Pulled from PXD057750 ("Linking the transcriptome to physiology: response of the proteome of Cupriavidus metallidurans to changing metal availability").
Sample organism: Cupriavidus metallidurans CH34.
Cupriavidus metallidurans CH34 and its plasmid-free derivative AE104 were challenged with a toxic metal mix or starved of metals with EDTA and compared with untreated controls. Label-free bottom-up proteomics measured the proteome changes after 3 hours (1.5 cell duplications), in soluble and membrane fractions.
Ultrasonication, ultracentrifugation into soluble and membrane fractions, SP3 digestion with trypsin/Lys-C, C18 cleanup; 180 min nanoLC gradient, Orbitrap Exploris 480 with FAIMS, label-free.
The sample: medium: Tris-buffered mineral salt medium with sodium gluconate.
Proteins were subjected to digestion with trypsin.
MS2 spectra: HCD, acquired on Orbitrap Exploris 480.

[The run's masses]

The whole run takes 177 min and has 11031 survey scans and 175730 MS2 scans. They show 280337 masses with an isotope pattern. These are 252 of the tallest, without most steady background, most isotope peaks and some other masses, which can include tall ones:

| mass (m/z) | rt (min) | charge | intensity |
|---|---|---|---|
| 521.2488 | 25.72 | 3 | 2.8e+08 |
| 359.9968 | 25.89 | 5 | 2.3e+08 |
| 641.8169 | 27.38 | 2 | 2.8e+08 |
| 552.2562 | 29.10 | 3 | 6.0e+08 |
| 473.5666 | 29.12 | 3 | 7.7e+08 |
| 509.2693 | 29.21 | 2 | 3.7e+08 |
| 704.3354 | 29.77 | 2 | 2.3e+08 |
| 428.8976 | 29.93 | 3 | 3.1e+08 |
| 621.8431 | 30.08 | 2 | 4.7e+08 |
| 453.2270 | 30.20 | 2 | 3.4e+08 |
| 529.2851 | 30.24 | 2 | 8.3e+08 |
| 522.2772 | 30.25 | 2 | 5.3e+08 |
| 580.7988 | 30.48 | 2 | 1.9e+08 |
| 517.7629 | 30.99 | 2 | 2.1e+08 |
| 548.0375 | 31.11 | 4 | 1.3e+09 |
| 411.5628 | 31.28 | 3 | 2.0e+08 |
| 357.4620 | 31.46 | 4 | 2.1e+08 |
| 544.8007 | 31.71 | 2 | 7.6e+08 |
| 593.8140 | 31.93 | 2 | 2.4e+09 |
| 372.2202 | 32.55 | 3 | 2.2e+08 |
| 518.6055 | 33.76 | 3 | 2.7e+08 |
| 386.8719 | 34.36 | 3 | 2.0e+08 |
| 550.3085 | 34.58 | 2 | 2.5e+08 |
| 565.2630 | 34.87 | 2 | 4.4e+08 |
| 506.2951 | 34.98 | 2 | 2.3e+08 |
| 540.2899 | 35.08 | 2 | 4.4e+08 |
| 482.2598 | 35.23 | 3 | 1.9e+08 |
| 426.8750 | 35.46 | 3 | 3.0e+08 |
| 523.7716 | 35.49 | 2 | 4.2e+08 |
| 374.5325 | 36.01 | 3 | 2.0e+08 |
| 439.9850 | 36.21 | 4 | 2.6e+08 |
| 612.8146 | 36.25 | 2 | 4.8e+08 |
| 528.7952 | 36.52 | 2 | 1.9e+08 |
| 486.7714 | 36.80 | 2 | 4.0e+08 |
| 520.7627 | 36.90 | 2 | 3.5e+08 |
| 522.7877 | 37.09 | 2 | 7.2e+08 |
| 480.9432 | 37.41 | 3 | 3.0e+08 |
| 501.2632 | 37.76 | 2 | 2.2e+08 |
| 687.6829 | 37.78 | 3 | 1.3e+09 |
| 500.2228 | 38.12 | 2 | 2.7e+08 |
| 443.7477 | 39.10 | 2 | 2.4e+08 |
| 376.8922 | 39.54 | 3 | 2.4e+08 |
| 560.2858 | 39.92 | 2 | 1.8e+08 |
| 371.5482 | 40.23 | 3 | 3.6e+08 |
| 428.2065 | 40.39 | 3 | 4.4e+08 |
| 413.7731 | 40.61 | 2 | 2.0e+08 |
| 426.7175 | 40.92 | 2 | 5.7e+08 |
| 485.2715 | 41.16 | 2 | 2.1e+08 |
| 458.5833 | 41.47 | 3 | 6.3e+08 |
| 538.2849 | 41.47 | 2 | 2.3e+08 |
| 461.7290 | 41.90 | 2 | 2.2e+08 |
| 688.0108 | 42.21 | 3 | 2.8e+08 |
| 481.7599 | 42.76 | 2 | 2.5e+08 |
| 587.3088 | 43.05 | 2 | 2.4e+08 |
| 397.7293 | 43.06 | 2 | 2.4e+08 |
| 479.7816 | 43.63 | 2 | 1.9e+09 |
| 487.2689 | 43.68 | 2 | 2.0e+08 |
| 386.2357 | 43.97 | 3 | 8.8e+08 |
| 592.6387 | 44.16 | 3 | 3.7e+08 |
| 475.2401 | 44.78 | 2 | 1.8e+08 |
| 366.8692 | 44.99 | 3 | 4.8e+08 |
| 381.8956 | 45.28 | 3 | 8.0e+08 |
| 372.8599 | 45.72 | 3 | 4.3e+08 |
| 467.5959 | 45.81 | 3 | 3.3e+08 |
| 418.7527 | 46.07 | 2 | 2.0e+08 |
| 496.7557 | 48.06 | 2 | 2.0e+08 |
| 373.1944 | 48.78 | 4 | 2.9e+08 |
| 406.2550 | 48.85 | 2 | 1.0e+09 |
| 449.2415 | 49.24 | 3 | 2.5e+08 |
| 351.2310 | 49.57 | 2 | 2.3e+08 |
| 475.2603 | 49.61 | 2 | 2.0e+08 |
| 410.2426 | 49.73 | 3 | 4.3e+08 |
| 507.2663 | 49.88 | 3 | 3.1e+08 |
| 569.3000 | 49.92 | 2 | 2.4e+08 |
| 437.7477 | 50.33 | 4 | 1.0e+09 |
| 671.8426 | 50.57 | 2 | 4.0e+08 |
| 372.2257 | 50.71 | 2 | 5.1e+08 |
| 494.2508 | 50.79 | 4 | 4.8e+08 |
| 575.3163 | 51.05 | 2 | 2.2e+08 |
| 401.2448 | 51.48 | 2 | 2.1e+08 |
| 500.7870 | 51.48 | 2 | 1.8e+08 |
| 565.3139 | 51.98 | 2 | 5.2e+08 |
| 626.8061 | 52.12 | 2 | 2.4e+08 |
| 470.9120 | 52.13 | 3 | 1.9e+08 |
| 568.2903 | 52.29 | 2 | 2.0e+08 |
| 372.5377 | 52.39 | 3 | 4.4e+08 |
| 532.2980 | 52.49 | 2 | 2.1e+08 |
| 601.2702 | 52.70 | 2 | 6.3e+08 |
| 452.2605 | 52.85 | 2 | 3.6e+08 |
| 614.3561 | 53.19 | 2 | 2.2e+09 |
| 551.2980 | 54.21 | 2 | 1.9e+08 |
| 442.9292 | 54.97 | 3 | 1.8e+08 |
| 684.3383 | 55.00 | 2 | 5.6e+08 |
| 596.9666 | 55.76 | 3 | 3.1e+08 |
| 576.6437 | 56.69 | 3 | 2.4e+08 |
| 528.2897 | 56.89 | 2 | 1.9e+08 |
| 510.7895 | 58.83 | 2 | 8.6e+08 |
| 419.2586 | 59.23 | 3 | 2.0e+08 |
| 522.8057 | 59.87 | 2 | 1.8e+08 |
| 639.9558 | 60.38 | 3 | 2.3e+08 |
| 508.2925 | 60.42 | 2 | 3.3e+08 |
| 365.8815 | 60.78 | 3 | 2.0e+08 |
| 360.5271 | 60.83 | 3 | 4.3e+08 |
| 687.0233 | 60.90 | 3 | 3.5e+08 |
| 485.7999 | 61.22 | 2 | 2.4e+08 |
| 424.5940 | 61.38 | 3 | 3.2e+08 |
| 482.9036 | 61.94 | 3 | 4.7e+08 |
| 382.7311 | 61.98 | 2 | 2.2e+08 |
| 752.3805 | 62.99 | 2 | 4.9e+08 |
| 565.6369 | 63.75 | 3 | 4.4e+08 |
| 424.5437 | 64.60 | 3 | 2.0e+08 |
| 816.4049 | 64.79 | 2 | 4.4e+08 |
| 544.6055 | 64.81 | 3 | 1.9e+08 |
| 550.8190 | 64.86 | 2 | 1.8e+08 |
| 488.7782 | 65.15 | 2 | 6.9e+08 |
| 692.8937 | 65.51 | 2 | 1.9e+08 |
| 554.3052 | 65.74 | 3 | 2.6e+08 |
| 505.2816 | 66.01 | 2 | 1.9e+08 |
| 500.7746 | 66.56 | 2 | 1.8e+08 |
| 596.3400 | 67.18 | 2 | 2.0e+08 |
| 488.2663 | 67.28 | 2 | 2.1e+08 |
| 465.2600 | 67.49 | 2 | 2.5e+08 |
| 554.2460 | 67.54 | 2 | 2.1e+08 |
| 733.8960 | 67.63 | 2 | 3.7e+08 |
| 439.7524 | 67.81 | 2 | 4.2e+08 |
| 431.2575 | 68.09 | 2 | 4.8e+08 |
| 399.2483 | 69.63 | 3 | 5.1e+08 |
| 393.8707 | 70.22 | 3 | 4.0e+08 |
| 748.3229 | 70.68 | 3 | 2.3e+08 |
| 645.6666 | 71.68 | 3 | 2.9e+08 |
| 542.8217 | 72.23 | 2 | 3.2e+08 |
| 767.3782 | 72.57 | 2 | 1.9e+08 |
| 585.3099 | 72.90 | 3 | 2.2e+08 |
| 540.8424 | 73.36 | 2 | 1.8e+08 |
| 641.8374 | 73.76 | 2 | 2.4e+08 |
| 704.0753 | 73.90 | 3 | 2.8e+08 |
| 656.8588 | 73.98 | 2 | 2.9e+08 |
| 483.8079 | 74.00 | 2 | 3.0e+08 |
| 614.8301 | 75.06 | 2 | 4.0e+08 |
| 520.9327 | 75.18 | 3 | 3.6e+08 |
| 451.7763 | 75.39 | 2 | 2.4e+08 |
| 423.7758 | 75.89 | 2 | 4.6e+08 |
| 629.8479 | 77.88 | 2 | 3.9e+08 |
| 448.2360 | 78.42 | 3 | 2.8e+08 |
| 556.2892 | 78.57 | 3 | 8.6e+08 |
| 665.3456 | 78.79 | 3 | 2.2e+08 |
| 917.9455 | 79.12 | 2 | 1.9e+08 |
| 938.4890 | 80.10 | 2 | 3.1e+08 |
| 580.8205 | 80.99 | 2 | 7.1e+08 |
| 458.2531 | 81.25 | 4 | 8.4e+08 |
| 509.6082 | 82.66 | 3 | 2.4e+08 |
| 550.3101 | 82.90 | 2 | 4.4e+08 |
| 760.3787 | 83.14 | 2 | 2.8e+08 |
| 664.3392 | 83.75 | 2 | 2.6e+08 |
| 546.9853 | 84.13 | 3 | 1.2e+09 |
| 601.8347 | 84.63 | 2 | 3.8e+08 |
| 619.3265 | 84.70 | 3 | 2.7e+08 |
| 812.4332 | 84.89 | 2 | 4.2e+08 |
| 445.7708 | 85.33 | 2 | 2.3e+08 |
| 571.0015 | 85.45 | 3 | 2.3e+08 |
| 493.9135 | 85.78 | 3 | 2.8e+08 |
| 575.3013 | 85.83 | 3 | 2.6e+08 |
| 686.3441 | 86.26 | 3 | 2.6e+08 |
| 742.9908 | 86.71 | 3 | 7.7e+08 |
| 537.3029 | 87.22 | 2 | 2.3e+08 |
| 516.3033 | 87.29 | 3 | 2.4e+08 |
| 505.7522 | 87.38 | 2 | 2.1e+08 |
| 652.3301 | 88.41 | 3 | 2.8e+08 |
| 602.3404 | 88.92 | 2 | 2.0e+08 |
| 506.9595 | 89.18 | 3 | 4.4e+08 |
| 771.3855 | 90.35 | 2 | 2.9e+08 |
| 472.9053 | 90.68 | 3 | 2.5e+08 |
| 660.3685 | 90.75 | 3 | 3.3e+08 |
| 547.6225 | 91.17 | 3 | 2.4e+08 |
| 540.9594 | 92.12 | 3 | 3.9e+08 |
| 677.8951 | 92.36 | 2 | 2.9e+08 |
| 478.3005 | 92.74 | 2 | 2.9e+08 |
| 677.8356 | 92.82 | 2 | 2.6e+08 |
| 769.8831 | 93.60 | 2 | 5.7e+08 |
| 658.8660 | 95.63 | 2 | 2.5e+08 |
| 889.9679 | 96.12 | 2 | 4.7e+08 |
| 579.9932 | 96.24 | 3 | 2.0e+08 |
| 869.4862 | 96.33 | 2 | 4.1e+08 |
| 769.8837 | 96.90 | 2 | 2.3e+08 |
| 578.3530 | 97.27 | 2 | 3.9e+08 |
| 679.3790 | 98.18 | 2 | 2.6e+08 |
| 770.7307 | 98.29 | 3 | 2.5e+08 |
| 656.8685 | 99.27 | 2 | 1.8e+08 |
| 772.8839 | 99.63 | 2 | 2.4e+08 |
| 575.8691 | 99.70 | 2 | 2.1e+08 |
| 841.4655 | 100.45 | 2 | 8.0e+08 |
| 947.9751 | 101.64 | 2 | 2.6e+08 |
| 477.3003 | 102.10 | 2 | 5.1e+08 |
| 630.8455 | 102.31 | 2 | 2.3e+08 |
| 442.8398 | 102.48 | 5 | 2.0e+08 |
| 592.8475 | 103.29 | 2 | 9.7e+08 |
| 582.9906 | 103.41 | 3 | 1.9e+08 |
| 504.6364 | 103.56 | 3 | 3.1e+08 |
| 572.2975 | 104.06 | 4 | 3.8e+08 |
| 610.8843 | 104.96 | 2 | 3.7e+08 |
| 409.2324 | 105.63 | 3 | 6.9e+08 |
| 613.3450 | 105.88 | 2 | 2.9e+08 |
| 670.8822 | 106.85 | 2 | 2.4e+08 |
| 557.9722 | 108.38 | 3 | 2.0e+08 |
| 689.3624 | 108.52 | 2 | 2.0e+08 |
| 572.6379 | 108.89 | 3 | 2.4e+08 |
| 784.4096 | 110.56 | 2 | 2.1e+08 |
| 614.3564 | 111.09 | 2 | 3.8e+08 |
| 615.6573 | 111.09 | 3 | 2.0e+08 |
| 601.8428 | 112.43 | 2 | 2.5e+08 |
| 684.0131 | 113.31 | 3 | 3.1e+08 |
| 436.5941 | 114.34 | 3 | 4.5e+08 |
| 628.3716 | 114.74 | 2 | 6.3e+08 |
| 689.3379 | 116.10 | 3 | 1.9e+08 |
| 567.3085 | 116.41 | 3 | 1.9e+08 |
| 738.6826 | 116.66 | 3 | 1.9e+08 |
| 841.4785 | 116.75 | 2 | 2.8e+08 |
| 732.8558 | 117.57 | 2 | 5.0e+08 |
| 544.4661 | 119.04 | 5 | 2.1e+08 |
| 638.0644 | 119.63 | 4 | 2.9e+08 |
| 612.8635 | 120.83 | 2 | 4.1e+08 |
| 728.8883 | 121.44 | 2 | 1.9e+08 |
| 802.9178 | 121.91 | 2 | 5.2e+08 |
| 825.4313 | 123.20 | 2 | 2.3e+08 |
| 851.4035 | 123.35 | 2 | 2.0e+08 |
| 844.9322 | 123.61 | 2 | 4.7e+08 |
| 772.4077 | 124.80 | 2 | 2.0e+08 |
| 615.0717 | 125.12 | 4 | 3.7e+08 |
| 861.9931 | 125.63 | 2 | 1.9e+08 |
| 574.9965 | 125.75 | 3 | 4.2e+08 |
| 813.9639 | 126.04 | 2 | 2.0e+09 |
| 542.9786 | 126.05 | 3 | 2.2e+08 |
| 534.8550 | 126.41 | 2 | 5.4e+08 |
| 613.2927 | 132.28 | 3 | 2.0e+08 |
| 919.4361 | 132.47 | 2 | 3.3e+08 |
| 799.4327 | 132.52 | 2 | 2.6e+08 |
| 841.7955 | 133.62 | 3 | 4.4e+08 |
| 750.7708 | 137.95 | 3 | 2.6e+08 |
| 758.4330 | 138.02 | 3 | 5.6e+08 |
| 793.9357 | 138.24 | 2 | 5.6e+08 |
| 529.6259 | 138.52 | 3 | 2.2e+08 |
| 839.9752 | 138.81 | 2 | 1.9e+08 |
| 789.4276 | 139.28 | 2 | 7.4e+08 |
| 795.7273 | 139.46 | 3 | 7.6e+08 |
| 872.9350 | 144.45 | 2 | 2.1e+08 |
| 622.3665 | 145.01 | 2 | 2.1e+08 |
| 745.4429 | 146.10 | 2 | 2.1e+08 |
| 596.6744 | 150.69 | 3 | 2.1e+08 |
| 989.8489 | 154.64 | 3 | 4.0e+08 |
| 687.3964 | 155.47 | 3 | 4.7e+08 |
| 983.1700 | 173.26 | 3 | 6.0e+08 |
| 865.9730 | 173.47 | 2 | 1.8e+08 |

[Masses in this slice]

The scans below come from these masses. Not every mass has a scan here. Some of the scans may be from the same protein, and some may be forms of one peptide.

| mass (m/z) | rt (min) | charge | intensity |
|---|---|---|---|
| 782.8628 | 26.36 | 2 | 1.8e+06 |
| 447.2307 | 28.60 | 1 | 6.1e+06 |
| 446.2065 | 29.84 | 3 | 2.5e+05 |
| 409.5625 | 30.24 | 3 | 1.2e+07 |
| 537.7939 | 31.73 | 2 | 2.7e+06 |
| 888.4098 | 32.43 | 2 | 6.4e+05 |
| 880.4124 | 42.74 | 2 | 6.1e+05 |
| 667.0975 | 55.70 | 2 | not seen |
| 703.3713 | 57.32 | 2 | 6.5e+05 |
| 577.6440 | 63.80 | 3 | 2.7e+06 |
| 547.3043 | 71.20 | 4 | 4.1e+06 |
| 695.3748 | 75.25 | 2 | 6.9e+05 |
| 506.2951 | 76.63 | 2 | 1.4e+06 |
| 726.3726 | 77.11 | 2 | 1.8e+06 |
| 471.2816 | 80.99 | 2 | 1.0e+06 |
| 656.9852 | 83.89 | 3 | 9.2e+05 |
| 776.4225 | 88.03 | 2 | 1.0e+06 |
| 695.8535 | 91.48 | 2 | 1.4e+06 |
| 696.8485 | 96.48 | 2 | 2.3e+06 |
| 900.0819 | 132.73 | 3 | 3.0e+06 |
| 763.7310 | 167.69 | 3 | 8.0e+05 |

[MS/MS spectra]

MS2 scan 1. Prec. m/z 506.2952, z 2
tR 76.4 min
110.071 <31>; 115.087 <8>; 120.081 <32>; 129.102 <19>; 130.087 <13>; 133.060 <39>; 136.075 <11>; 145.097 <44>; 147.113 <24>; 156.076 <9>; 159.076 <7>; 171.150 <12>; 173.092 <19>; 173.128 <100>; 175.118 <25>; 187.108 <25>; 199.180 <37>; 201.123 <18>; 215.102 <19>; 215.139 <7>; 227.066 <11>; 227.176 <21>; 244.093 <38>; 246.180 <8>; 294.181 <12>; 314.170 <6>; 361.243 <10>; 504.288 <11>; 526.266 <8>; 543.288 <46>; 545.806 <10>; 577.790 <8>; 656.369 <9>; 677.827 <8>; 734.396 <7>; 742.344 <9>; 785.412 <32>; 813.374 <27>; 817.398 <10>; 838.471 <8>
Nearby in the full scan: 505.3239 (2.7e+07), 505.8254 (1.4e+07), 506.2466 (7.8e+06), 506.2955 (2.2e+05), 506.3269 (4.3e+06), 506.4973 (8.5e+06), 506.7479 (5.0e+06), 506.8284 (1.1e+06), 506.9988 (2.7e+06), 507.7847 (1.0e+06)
Annotation: 175.118 y1; 543.288 y5; 656.369 y6; 785.412 y7; 227.176 b2; 199.180 a2
Putative peptide: IIEIPGVDR
Estimated probability: 98%
Runners-up: none

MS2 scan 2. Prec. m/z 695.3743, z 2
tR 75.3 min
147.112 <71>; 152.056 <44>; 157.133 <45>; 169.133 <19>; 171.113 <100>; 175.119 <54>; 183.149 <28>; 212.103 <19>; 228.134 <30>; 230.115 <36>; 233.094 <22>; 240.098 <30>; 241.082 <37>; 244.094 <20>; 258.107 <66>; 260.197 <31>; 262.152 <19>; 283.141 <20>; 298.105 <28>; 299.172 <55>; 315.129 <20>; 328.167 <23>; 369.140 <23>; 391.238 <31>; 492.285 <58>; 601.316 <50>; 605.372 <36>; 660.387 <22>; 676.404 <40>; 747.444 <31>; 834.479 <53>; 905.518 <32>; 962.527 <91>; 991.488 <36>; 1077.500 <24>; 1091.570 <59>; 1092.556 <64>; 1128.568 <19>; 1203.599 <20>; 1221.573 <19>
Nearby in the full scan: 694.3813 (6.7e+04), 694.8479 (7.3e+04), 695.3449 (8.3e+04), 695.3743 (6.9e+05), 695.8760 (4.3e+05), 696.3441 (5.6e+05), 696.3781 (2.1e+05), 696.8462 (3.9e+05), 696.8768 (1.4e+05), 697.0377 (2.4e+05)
Annotation: 147.112 y1; 260.197 y2; 391.238 y3; 492.285 y4; 605.372 y5; 676.404 y6; 747.444 y7; 834.479 y8; 905.518 y9; 962.527 y10; 1091.570 y11; 171.113 b2; 299.172 b3; 601.316 y12-18^2; 212.103 internal ASA-18; 228.134 internal VQ; 230.115 internal ASA; 233.094 internal TM; 240.098 internal QE-18; 258.107 internal QE; 315.129 internal QEG
Putative peptide: AVQEGASAALTMIK
Estimated probability: 99%
Runners-up: none

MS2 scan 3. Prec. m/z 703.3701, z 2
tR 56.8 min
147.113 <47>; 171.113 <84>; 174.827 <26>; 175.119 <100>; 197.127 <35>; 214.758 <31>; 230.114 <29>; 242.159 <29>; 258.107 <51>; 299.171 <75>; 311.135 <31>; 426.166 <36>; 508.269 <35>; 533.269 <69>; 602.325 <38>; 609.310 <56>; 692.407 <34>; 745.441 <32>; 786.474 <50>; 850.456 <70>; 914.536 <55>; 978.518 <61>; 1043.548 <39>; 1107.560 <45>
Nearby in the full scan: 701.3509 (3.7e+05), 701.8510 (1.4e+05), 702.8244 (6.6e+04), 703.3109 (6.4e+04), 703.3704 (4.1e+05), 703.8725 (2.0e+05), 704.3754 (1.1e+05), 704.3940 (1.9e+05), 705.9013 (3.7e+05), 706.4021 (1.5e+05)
Compared with scan 2, the neutral mass is about 15.99 Da heavier. Recurring here: scan 2's b2, b3 and y1. Moved by the same mass: scan 2's y6 to 692.407, y8 to 850.456, y10 to 978.518, y11 to 1107.560.
Annotation: 147.113 y1; 692.407 y6; 850.456 y8; 978.518 y10; 1107.560 y11; 171.113 b2; 299.171 b3; 745.441 y7-18; 786.474 y8-64; 609.310 y12-18^2; 230.114 internal ASA; 258.107 internal QE
Putative peptide: AVQEGASAALTM(ox)IK
Estimated probability: 90%
Runners-up: none

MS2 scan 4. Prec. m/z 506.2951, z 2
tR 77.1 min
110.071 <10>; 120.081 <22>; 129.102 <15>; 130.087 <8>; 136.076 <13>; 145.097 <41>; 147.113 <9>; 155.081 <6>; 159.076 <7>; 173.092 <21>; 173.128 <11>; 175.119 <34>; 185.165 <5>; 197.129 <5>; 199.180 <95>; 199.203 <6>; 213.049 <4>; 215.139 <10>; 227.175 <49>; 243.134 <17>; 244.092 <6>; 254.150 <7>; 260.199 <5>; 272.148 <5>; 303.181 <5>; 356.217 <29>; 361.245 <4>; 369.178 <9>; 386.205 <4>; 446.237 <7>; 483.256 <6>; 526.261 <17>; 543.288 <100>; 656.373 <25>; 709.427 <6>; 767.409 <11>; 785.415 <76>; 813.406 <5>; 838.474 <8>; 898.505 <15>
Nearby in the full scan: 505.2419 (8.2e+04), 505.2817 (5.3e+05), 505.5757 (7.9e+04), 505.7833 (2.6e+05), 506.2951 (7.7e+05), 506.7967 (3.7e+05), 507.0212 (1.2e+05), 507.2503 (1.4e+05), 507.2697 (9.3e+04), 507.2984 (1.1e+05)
The same precursor as scan 1. The peaks in common include that scan's b2, y1, y5, y6 and y7.
Annotation: 175.119 y1; 446.237 y4; 543.288 y5; 272.148 y5^2; 656.373 y6; 785.415 y7; 898.505 y8; 227.175 b2; 356.217 b3; 526.261 y5-17; 767.409 y7-18; 199.180 a2; 155.081 internal PG; 215.139 internal IE-28; 243.134 internal IE; 254.150 internal PGV; 369.178 internal PGVD
Putative peptide: IIEIPGVDR
Estimated probability: 99%
Runners-up: none

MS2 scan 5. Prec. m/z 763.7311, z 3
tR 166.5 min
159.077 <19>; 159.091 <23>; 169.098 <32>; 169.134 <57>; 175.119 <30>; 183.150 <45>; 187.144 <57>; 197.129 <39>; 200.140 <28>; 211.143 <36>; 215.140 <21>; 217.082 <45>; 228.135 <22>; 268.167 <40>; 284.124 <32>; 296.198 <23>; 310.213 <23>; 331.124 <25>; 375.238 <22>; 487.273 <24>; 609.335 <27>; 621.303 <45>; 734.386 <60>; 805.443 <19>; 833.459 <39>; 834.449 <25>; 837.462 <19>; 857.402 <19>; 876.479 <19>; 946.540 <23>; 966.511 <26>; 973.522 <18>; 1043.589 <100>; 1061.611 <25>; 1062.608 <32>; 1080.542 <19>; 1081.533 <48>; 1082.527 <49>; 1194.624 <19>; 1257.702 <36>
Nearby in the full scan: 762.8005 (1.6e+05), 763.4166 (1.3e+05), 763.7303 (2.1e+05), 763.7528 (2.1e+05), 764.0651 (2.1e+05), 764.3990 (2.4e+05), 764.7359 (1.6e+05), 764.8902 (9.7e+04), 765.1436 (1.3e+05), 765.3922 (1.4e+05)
Annotation: 175.119 y1; 375.238 y3; 621.303 y5; 734.386 y6; 833.459 y7; 946.540 y8; 1043.589 y9; 215.140 b2; 197.129 b2-18; 187.144 a2; 310.213 internal PLV
Putative peptide: TLSAEVFTYAYPLVLMDVTR
Estimated probability: 90%
Runners-up: none

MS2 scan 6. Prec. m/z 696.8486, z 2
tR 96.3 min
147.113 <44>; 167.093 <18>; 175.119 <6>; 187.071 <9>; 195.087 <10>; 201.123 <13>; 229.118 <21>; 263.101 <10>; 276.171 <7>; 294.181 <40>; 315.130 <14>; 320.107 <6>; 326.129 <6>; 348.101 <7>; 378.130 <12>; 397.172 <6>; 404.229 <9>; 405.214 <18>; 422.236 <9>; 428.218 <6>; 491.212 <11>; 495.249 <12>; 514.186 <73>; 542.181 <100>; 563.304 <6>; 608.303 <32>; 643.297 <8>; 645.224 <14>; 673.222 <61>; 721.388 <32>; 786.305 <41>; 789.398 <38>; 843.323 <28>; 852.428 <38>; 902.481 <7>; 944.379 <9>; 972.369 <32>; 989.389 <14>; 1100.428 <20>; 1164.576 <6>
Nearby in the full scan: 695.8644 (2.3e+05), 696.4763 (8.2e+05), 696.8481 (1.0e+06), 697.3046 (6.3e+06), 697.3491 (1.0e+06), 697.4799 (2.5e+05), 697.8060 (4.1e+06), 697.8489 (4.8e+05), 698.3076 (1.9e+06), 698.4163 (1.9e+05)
Annotation: 147.113 y1; 563.304 y5; 789.398 y7; 902.481 y8; 1164.576 y10; 229.118 b2; 491.212 b4; 201.123 a2
Putative peptide: IDFDLPESTLDK
Estimated probability: 90%
Runners-up: none

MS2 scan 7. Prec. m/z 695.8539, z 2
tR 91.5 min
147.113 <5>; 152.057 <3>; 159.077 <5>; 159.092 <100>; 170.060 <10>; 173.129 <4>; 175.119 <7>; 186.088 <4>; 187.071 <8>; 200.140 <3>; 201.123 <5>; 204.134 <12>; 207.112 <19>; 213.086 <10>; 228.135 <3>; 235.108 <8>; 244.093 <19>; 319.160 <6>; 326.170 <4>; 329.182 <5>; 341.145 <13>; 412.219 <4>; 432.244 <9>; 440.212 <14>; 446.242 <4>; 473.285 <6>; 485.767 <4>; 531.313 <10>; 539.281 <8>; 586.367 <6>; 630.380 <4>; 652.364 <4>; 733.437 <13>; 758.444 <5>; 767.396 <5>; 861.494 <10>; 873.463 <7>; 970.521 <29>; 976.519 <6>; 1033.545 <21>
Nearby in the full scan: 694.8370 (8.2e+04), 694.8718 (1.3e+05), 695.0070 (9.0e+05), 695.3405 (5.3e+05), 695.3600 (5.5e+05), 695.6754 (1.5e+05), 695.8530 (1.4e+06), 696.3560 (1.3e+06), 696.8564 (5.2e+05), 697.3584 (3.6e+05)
Annotation: 147.113 y1; 204.134 y2; 319.160 y3; 432.244 y4; 531.313 y5; 630.380 y6; 758.444 y7; 873.463 y8; 970.521 y9; 485.767 y9^2; 235.108 b2; 207.112 a2; 200.140 internal QV-28; 213.086 internal PD; 228.135 internal QV; 244.093 internal DQ; 341.145 internal PDQ; 440.212 internal PDQV; 539.281 internal PDQVV; 652.364 internal PDQVVL; 159.092 imm W
Putative peptide: AYWPDQVVLDGK
Estimated probability: 99%
Runners-up: none

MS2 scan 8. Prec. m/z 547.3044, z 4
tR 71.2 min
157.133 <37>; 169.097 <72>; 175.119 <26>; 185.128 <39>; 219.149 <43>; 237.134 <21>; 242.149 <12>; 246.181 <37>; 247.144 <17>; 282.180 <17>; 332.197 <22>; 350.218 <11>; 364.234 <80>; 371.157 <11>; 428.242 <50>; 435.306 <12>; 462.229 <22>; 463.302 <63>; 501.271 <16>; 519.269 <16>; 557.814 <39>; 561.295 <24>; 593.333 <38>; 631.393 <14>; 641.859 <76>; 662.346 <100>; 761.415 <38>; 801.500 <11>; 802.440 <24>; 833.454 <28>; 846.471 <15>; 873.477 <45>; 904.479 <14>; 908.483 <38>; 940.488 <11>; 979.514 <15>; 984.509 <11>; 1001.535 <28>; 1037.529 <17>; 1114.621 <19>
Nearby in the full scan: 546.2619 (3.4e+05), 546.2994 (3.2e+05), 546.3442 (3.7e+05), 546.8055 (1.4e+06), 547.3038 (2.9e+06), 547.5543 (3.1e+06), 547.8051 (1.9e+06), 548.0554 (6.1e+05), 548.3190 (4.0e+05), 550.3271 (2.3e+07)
Annotation: 246.181 y2; 802.440 y7; 873.477 y8; 1114.621 y10; 557.814 y10^2; 641.859 y12^2; 428.242 y12^3; 519.269 y15^3; 364.234 b3; 463.302 b4; 631.393 b6; 833.454 b8; 1001.535 b10; 501.271 b10^2; 593.333 b12^2; 984.509 y9-17; 435.306 a4; 157.133 internal AL-28; 169.097 internal PA; 185.128 internal AL; 237.134 internal HV; 242.149 internal LQ; 282.180 internal PAL; 350.218 internal LHV; 371.157 internal PASD
Putative peptide: ILHVPASDAPALQAGDRVEVK
Estimated probability: 99%
Runners-up: none

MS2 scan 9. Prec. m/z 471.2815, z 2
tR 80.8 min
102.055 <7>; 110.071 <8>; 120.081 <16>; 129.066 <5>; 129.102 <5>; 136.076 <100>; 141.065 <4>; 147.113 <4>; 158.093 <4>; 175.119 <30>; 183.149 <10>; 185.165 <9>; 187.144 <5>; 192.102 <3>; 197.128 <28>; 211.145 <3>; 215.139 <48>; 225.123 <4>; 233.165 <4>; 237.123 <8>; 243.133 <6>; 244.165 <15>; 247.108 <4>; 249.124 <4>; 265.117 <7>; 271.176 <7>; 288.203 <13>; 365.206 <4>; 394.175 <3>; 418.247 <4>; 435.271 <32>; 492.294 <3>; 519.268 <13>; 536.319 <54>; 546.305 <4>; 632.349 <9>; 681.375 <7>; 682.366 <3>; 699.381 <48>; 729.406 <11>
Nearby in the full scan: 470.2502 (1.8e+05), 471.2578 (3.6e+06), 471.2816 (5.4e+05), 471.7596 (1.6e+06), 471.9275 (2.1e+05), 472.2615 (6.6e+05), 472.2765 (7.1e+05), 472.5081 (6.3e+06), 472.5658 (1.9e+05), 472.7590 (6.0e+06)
Annotation: 175.119 y1; 519.268 y4; 632.349 y5; 729.406 y6; 365.206 y6^2; 158.093 y1-17; 185.165 a2
Putative peptide: LVPLSAWR
Estimated probability: 85%
Runners-up: none

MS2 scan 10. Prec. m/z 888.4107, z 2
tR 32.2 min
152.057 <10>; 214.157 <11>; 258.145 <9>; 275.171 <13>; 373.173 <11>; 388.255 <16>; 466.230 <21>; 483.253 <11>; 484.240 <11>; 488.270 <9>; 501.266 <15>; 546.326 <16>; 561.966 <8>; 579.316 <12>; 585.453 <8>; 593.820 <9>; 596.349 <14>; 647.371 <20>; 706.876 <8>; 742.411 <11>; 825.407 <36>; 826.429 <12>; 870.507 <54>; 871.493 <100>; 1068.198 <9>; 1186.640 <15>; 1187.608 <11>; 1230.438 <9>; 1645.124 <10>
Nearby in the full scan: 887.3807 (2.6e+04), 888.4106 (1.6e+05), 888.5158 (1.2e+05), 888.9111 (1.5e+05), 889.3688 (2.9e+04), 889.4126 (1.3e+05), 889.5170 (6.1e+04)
Annotation: 258.145 b3; 373.173 b4; 825.407 y8-64
Putative peptide: SVADSAVEQPPSDQAM(ox)K
Estimated probability: 60%
Runners-up: none

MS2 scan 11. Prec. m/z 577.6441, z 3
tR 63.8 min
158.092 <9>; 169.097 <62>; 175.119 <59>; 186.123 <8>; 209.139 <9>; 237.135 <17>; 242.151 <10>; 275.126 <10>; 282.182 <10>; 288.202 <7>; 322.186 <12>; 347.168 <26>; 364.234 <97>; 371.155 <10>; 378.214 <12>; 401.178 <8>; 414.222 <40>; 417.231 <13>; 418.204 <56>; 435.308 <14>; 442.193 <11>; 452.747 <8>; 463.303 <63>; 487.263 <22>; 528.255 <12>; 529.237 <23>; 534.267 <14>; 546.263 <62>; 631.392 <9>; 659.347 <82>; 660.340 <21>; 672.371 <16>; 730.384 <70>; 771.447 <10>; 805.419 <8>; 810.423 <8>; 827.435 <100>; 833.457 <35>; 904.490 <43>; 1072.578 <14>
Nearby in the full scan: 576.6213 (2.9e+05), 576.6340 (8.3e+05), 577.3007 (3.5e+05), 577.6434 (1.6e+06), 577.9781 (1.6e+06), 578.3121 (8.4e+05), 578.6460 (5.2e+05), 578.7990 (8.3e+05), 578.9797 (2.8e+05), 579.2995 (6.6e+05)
Against scan 8, the neutral mass is about 455.28 Da lighter. The peaks in common include that scan's b3, b4, b6 and b8. Shifted by that mass, divided by the ion's charge: that scan's y7 to 347.168 (y3 here), y8 to 418.204 (y4 here), y10 to 659.347 (y6 here), y12^2 to 414.222 (y8^2 here).
Annotation: 175.119 y1; 347.168 y3; 418.204 y4; 546.263 y5; 659.347 y6; 730.384 y7; 827.435 y8; 414.222 y8^2; 364.234 b3; 463.303 b4; 631.392 b6; 833.457 b8; 417.231 b8^2; 904.490 b9; 452.747 b9^2; 1072.578 b11; 158.092 y1-17; 401.178 y4-17; 528.255 y5-18; 529.237 y5-17; 435.308 a4; 169.097 internal PA; 209.139 internal HV-28; 237.135 internal HV; 242.151 internal LQ; 282.182 internal PAL; 371.155 internal PASD; 442.193 internal PASDA
Putative peptide: ILHVPASDAPALQAGDR
Estimated probability: 99%
Runners-up: none

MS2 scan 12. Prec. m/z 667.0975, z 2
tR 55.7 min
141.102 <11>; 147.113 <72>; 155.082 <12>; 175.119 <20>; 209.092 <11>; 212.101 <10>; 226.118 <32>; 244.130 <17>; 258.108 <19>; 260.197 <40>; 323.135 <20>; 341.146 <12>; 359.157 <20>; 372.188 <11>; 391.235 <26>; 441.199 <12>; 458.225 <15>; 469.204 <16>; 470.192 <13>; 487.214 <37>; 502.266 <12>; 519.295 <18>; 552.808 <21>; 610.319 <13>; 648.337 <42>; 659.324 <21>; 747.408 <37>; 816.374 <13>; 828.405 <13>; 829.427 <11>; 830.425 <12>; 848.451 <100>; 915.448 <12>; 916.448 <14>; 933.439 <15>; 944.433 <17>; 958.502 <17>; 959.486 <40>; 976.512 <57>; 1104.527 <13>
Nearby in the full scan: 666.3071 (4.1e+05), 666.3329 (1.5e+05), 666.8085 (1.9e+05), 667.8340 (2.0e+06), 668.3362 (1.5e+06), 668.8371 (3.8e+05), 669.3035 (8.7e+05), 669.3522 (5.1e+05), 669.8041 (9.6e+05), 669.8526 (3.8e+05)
Annotation: -
Putative peptide: no confident match

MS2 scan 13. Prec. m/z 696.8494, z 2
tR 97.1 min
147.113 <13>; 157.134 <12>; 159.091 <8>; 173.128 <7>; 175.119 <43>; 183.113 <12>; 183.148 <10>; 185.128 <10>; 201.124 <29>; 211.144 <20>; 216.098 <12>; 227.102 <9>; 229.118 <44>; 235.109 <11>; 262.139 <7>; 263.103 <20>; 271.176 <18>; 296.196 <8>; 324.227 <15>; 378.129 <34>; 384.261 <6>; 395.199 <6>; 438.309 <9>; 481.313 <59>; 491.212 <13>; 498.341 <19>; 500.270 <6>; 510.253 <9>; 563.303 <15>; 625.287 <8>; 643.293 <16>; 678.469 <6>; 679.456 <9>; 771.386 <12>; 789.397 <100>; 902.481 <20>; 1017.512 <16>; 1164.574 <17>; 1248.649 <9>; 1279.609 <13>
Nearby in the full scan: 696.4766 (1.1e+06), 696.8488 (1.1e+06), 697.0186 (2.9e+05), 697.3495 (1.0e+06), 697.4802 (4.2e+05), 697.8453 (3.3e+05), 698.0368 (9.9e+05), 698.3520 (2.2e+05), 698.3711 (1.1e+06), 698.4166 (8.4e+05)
The same precursor as scan 6. Recurring here: that scan's b2, b4, y1, y5, y7, y8 and y10.
Annotation: 147.113 y1; 262.139 y2; 563.303 y5; 789.397 y7; 395.199 y7^2; 902.481 y8; 1017.512 y9; 1164.574 y10; 1279.609 y11; 229.118 b2; 491.212 b4; 771.386 y7-18; 201.124 a2; 183.148 internal LP-28; 211.144 internal LP; 227.102 internal PE; 235.109 internal DF-28; 263.103 internal DF; 378.129 internal DFD; 643.293 internal PESTLD
Putative peptide: IDFDLPESTLDK
Estimated probability: 99%
Runners-up: none

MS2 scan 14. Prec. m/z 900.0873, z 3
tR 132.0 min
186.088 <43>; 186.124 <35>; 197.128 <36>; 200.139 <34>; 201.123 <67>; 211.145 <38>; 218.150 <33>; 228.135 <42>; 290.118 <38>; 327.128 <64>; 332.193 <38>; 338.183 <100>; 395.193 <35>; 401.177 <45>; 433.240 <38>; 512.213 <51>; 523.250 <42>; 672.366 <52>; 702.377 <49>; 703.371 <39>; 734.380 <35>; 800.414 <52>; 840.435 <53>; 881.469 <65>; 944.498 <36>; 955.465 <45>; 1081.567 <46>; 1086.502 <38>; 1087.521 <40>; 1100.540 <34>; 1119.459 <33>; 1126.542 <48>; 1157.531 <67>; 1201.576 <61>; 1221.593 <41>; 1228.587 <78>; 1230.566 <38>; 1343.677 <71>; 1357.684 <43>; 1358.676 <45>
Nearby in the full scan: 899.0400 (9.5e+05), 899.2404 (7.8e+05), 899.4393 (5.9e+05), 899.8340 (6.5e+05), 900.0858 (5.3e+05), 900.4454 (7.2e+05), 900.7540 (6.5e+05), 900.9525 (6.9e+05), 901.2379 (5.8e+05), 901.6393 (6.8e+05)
Annotation: 840.435 y7; 955.465 y8; 1086.502 y9; 1157.531 y10; 1228.587 y11; 290.118 b3
Putative peptide: AAM(ox)IDTETPPAEQVAAMDAQAFFTR
Estimated probability: 90%
Runners-up: none

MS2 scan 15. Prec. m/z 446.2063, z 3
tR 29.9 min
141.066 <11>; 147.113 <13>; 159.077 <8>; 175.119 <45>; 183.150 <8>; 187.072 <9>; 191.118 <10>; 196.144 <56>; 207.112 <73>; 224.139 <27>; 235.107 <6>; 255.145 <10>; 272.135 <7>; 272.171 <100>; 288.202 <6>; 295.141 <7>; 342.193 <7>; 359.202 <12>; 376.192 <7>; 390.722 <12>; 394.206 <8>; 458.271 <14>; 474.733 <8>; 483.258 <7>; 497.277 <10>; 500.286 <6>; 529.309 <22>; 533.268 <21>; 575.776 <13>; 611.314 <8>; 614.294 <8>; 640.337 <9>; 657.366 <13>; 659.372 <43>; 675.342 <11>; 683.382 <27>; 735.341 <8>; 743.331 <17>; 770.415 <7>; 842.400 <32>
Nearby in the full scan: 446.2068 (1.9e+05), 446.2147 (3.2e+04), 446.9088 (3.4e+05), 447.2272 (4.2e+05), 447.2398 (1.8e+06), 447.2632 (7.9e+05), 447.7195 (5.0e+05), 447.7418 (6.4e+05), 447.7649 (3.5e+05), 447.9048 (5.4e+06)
Annotation: 175.119 y1; 376.192 y4; 735.341 y7; 474.733 y9^2; 575.776 y11^2; 187.072 b2; 159.077 a2
Putative peptide: ADAMGRPFDGGSR
Estimated probability: 75%
Runners-up: none
Probably mixed in: VPSAQQAQAVSPR (3+, m/z 446.91): 272.171 y2; 359.202 y3; 458.271 y4; 483.258 b5; 529.309 y5; 611.314 b6; 657.366 y6

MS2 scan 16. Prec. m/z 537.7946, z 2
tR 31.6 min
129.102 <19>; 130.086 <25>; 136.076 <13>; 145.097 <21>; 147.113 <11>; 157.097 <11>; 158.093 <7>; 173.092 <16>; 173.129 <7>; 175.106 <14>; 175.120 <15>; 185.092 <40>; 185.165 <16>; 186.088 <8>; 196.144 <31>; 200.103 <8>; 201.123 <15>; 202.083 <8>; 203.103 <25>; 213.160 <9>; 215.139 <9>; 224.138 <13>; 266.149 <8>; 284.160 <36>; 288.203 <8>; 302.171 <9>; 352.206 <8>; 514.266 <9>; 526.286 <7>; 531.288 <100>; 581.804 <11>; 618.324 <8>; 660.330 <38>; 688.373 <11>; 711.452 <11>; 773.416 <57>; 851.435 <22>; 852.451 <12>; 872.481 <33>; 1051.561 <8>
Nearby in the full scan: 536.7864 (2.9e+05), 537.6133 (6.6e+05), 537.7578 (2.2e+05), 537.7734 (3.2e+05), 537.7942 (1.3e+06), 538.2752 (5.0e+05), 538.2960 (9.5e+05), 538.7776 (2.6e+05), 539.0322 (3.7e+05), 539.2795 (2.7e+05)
Annotation: 175.120 y1; 531.288 y5; 266.149 y5^2; 660.330 y6; 773.416 y7; 872.481 y8; 203.103 b2; 302.171 b3; 158.093 y1-17; 514.266 y5-17; 185.092 b2-18; 284.160 b3-18; 526.286 b5-18; 175.106 a2; 145.097 internal TA-28; 173.092 internal TA; 173.129 internal TV-28; 185.165 internal VL-28; 201.123 internal TV; 213.160 internal VL
Putative peptide: TTVLEPSTAR
Estimated probability: 99%
Runners-up: none

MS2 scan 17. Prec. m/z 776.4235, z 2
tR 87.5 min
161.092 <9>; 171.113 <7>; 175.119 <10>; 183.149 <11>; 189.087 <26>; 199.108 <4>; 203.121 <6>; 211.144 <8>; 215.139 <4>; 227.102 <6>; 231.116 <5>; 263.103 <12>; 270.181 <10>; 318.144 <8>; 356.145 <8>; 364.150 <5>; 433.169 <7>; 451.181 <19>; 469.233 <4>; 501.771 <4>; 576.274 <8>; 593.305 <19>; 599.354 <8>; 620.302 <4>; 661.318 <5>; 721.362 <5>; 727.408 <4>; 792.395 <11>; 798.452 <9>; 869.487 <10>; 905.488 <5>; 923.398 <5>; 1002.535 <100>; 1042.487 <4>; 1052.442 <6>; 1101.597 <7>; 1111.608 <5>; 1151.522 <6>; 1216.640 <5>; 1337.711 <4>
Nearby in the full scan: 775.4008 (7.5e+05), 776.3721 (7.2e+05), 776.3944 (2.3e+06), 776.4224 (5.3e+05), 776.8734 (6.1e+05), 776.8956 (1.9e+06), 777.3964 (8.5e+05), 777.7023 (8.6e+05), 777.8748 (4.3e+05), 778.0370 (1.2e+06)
Annotation: 175.119 y1; 599.354 y5; 727.408 y6; 798.452 y7; 869.487 y8; 1111.608 y10; 1337.711 y12; 215.139 b2
Putative peptide: ITPEELAAQPDLVR
Estimated probability: 90%
Runners-up: none
Probably mixed in: STFDVPLAQPGTYR (2+, m/z 776.39): 189.087 b2; 451.181 b4; 593.305 y5; 721.362 y6; 905.488 y8; 1002.535 y9; 1216.640 y11

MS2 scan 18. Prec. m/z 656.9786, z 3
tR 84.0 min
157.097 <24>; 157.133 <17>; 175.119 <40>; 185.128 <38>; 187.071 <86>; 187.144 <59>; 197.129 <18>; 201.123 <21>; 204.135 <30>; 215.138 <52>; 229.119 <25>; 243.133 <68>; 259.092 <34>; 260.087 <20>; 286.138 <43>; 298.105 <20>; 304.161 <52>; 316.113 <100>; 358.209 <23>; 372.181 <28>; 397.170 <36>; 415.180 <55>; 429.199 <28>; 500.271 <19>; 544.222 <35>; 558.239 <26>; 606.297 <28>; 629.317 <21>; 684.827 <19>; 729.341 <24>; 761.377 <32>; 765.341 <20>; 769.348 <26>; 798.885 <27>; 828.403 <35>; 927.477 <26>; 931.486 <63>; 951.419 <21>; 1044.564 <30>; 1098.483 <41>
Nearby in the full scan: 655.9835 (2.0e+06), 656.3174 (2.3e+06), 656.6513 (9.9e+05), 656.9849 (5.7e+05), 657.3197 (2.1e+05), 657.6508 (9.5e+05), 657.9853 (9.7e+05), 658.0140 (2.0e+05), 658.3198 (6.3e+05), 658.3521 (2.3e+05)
Annotation: 175.119 y1; 304.161 y2; 684.827 y10^2; 798.885 y12^2; 260.087 b3
Putative peptide: DGSLDIYIQYERPDER
Estimated probability: 90%
Runners-up: none

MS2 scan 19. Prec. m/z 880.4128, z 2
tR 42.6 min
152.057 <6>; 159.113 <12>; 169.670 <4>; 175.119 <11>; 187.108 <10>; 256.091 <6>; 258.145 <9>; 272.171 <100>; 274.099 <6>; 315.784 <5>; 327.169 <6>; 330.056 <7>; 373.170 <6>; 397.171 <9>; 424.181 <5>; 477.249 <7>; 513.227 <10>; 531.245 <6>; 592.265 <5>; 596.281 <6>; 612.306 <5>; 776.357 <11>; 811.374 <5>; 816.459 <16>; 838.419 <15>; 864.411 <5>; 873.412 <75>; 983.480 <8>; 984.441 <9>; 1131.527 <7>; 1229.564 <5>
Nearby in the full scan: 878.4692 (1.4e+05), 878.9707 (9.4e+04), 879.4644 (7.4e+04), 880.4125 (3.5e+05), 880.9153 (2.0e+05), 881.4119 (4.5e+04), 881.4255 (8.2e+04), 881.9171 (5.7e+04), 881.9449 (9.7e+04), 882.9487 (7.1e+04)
Annotation: 477.249 y4; 592.265 y5; 776.357 y7; 873.412 y8; 1229.564 y11; 187.108 b2; 258.145 b3; 373.170 b4; 531.245 b6; 984.441 y9-17; 513.227 b6-18; 612.306 b7-18; 159.113 a2; 397.171 internal PPSD
Putative peptide: SVADSAVEQPPSDQAMK
Estimated probability: 99%
Runners-up: none

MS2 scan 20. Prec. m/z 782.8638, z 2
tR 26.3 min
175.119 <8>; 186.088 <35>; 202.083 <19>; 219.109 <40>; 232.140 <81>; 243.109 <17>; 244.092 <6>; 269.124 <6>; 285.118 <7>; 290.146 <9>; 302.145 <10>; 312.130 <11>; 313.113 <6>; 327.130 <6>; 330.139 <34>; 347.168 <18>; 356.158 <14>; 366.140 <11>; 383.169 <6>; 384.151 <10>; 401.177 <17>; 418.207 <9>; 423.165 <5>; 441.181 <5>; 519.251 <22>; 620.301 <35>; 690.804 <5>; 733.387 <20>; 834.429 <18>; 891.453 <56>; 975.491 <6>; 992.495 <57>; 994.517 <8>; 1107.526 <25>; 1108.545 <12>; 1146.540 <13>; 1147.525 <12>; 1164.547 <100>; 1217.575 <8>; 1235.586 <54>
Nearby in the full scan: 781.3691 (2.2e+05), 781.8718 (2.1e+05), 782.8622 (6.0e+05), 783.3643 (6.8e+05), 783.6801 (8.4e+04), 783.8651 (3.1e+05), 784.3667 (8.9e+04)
Annotation: 175.119 y1; 232.140 y2; 347.168 y3; 418.207 y4; 519.251 y5; 620.301 y6; 733.387 y7; 834.429 y8; 891.453 y9; 992.495 y10; 1107.526 y11; 1164.547 y12; 1235.586 y13; 202.083 b3; 330.139 b4; 401.177 b5; 1147.525 b13; 1146.540 y12-18; 1217.575 y13-18; 312.130 b4-18; 313.113 b4-17; 383.169 b5-18; 384.151 b5-17; 302.145 a4; 186.088 internal GQ; 243.109 internal GGQ; 244.092 internal AGD
Putative peptide: SGGQAGDTGTLTTADGR
Estimated probability: 99%
Runners-up: none

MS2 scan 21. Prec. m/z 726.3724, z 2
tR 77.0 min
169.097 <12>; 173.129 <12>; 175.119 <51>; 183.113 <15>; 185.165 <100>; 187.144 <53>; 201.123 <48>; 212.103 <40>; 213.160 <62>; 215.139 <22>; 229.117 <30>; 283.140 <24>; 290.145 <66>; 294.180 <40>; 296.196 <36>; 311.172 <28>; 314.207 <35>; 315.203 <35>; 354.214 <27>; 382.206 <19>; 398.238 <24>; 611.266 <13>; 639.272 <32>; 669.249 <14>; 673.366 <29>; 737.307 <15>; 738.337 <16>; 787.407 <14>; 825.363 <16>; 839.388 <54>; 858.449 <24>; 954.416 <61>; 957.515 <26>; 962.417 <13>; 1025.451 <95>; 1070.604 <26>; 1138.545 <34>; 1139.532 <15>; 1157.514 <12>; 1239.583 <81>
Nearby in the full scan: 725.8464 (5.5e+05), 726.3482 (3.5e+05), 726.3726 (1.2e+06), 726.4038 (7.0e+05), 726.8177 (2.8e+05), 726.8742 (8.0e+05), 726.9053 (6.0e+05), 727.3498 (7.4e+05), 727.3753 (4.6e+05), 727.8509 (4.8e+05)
Annotation: 175.119 y1; 290.145 y2; 639.272 y5; 738.337 y6; 839.388 y7; 954.416 y8; 1025.451 y9; 1138.545 y10; 1239.583 y11; 213.160 b2; 314.207 b3; 296.196 b3-18; 185.165 a2; 173.129 internal VT-28; 183.113 internal VT-18; 187.144 internal TL-28; 201.123 internal VT; 215.139 internal TL
Putative peptide: IVTLADTVYADDR
Estimated probability: 99%
Runners-up: none
Probably mixed in: APNVLVANPNFPAK (2+, m/z 726.40): 169.097 b2; 283.140 b3; 315.203 y3; 382.206 b4; 673.366 y6; 787.407 y7; 858.449 y8; 957.515 y9; 1070.604 y10

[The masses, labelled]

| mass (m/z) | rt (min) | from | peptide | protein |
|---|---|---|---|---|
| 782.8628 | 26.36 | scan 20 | SGGQAGDTGTLTTADGR | Alanine--tRNA ligase (Q1LKE0) |
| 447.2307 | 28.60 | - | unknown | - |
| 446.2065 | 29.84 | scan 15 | ADAMGRPFDGGSR (uncertain) | DUF1254 domain-containing protein (Q1LEJ8), if the peptide is right |
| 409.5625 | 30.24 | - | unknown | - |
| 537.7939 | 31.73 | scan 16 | TTVLEPSTAR | DUF1254 domain-containing protein (Q1LEJ8) |
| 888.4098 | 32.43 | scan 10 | SVADSAVEQPPSDQAM(ox)K (uncertain) | DUF1254 domain-containing protein (Q1LEJ8), if the peptide is right |
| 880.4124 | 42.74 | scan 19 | SVADSAVEQPPSDQAMK | DUF1254 domain-containing protein (Q1LEJ8) |
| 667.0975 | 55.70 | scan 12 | unknown | - |
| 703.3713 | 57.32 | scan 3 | AVQEGASAALTM(ox)IK | DUF1254 domain-containing protein (Q1LEJ8) |
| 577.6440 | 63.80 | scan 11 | ILHVPASDAPALQAGDR | Alanine--tRNA ligase (Q1LKE0) |
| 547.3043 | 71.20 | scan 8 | ILHVPASDAPALQAGDRVEVK | Alanine--tRNA ligase (Q1LKE0) |
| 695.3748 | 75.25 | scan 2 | AVQEGASAALTMIK | DUF1254 domain-containing protein (Q1LEJ8) |
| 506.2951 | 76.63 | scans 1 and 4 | IIEIPGVDR | Alanine--tRNA ligase (Q1LKE0) |
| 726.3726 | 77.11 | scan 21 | IVTLADTVYADDR | Alanine--tRNA ligase (Q1LKE0) |
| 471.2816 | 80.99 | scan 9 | LVPLSAWR | DUF1254 domain-containing protein (Q1LEJ8) |
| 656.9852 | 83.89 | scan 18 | DGSLDIYIQYERPDER | DUF1254 domain-containing protein (Q1LEJ8) |
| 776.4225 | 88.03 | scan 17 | ITPEELAAQPDLVR | Alanine--tRNA ligase (Q1LKE0) |
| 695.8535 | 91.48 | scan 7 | AYWPDQVVLDGK | DUF1254 domain-containing protein (Q1LEJ8) |
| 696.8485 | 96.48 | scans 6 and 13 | IDFDLPESTLDK | Alanine--tRNA ligase (Q1LKE0) |
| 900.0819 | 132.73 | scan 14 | AAM(ox)IDTETPPAEQVAAMDAQAFFTR | DUF1254 domain-containing protein (Q1LEJ8) |
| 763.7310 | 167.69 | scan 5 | TLSAEVFTYAYPLVLMDVTR | DUF1254 domain-containing protein (Q1LEJ8) |

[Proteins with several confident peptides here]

- Scans 1, 4, 6, 8, 11, 13, 17, 20 and 21: 7 peptides of Alanine--tRNA ligase (Rmet_2509, Q1LKE0). These scans cover residues 41-70, 73-93, 132-143, 165-178 and 193-201 of its 238 residues.
- Scans 2, 3, 5, 7, 9, 14, 16, 18 and 19: 8 peptides of DUF1254 domain-containing protein (Rmet_4566, Q1LEJ8). These scans cover residues 28-64, 201-208, 221-245, 279-302, 415-430 and 449-460 of its 470 residues. Scans 10 and 15 may belong here too.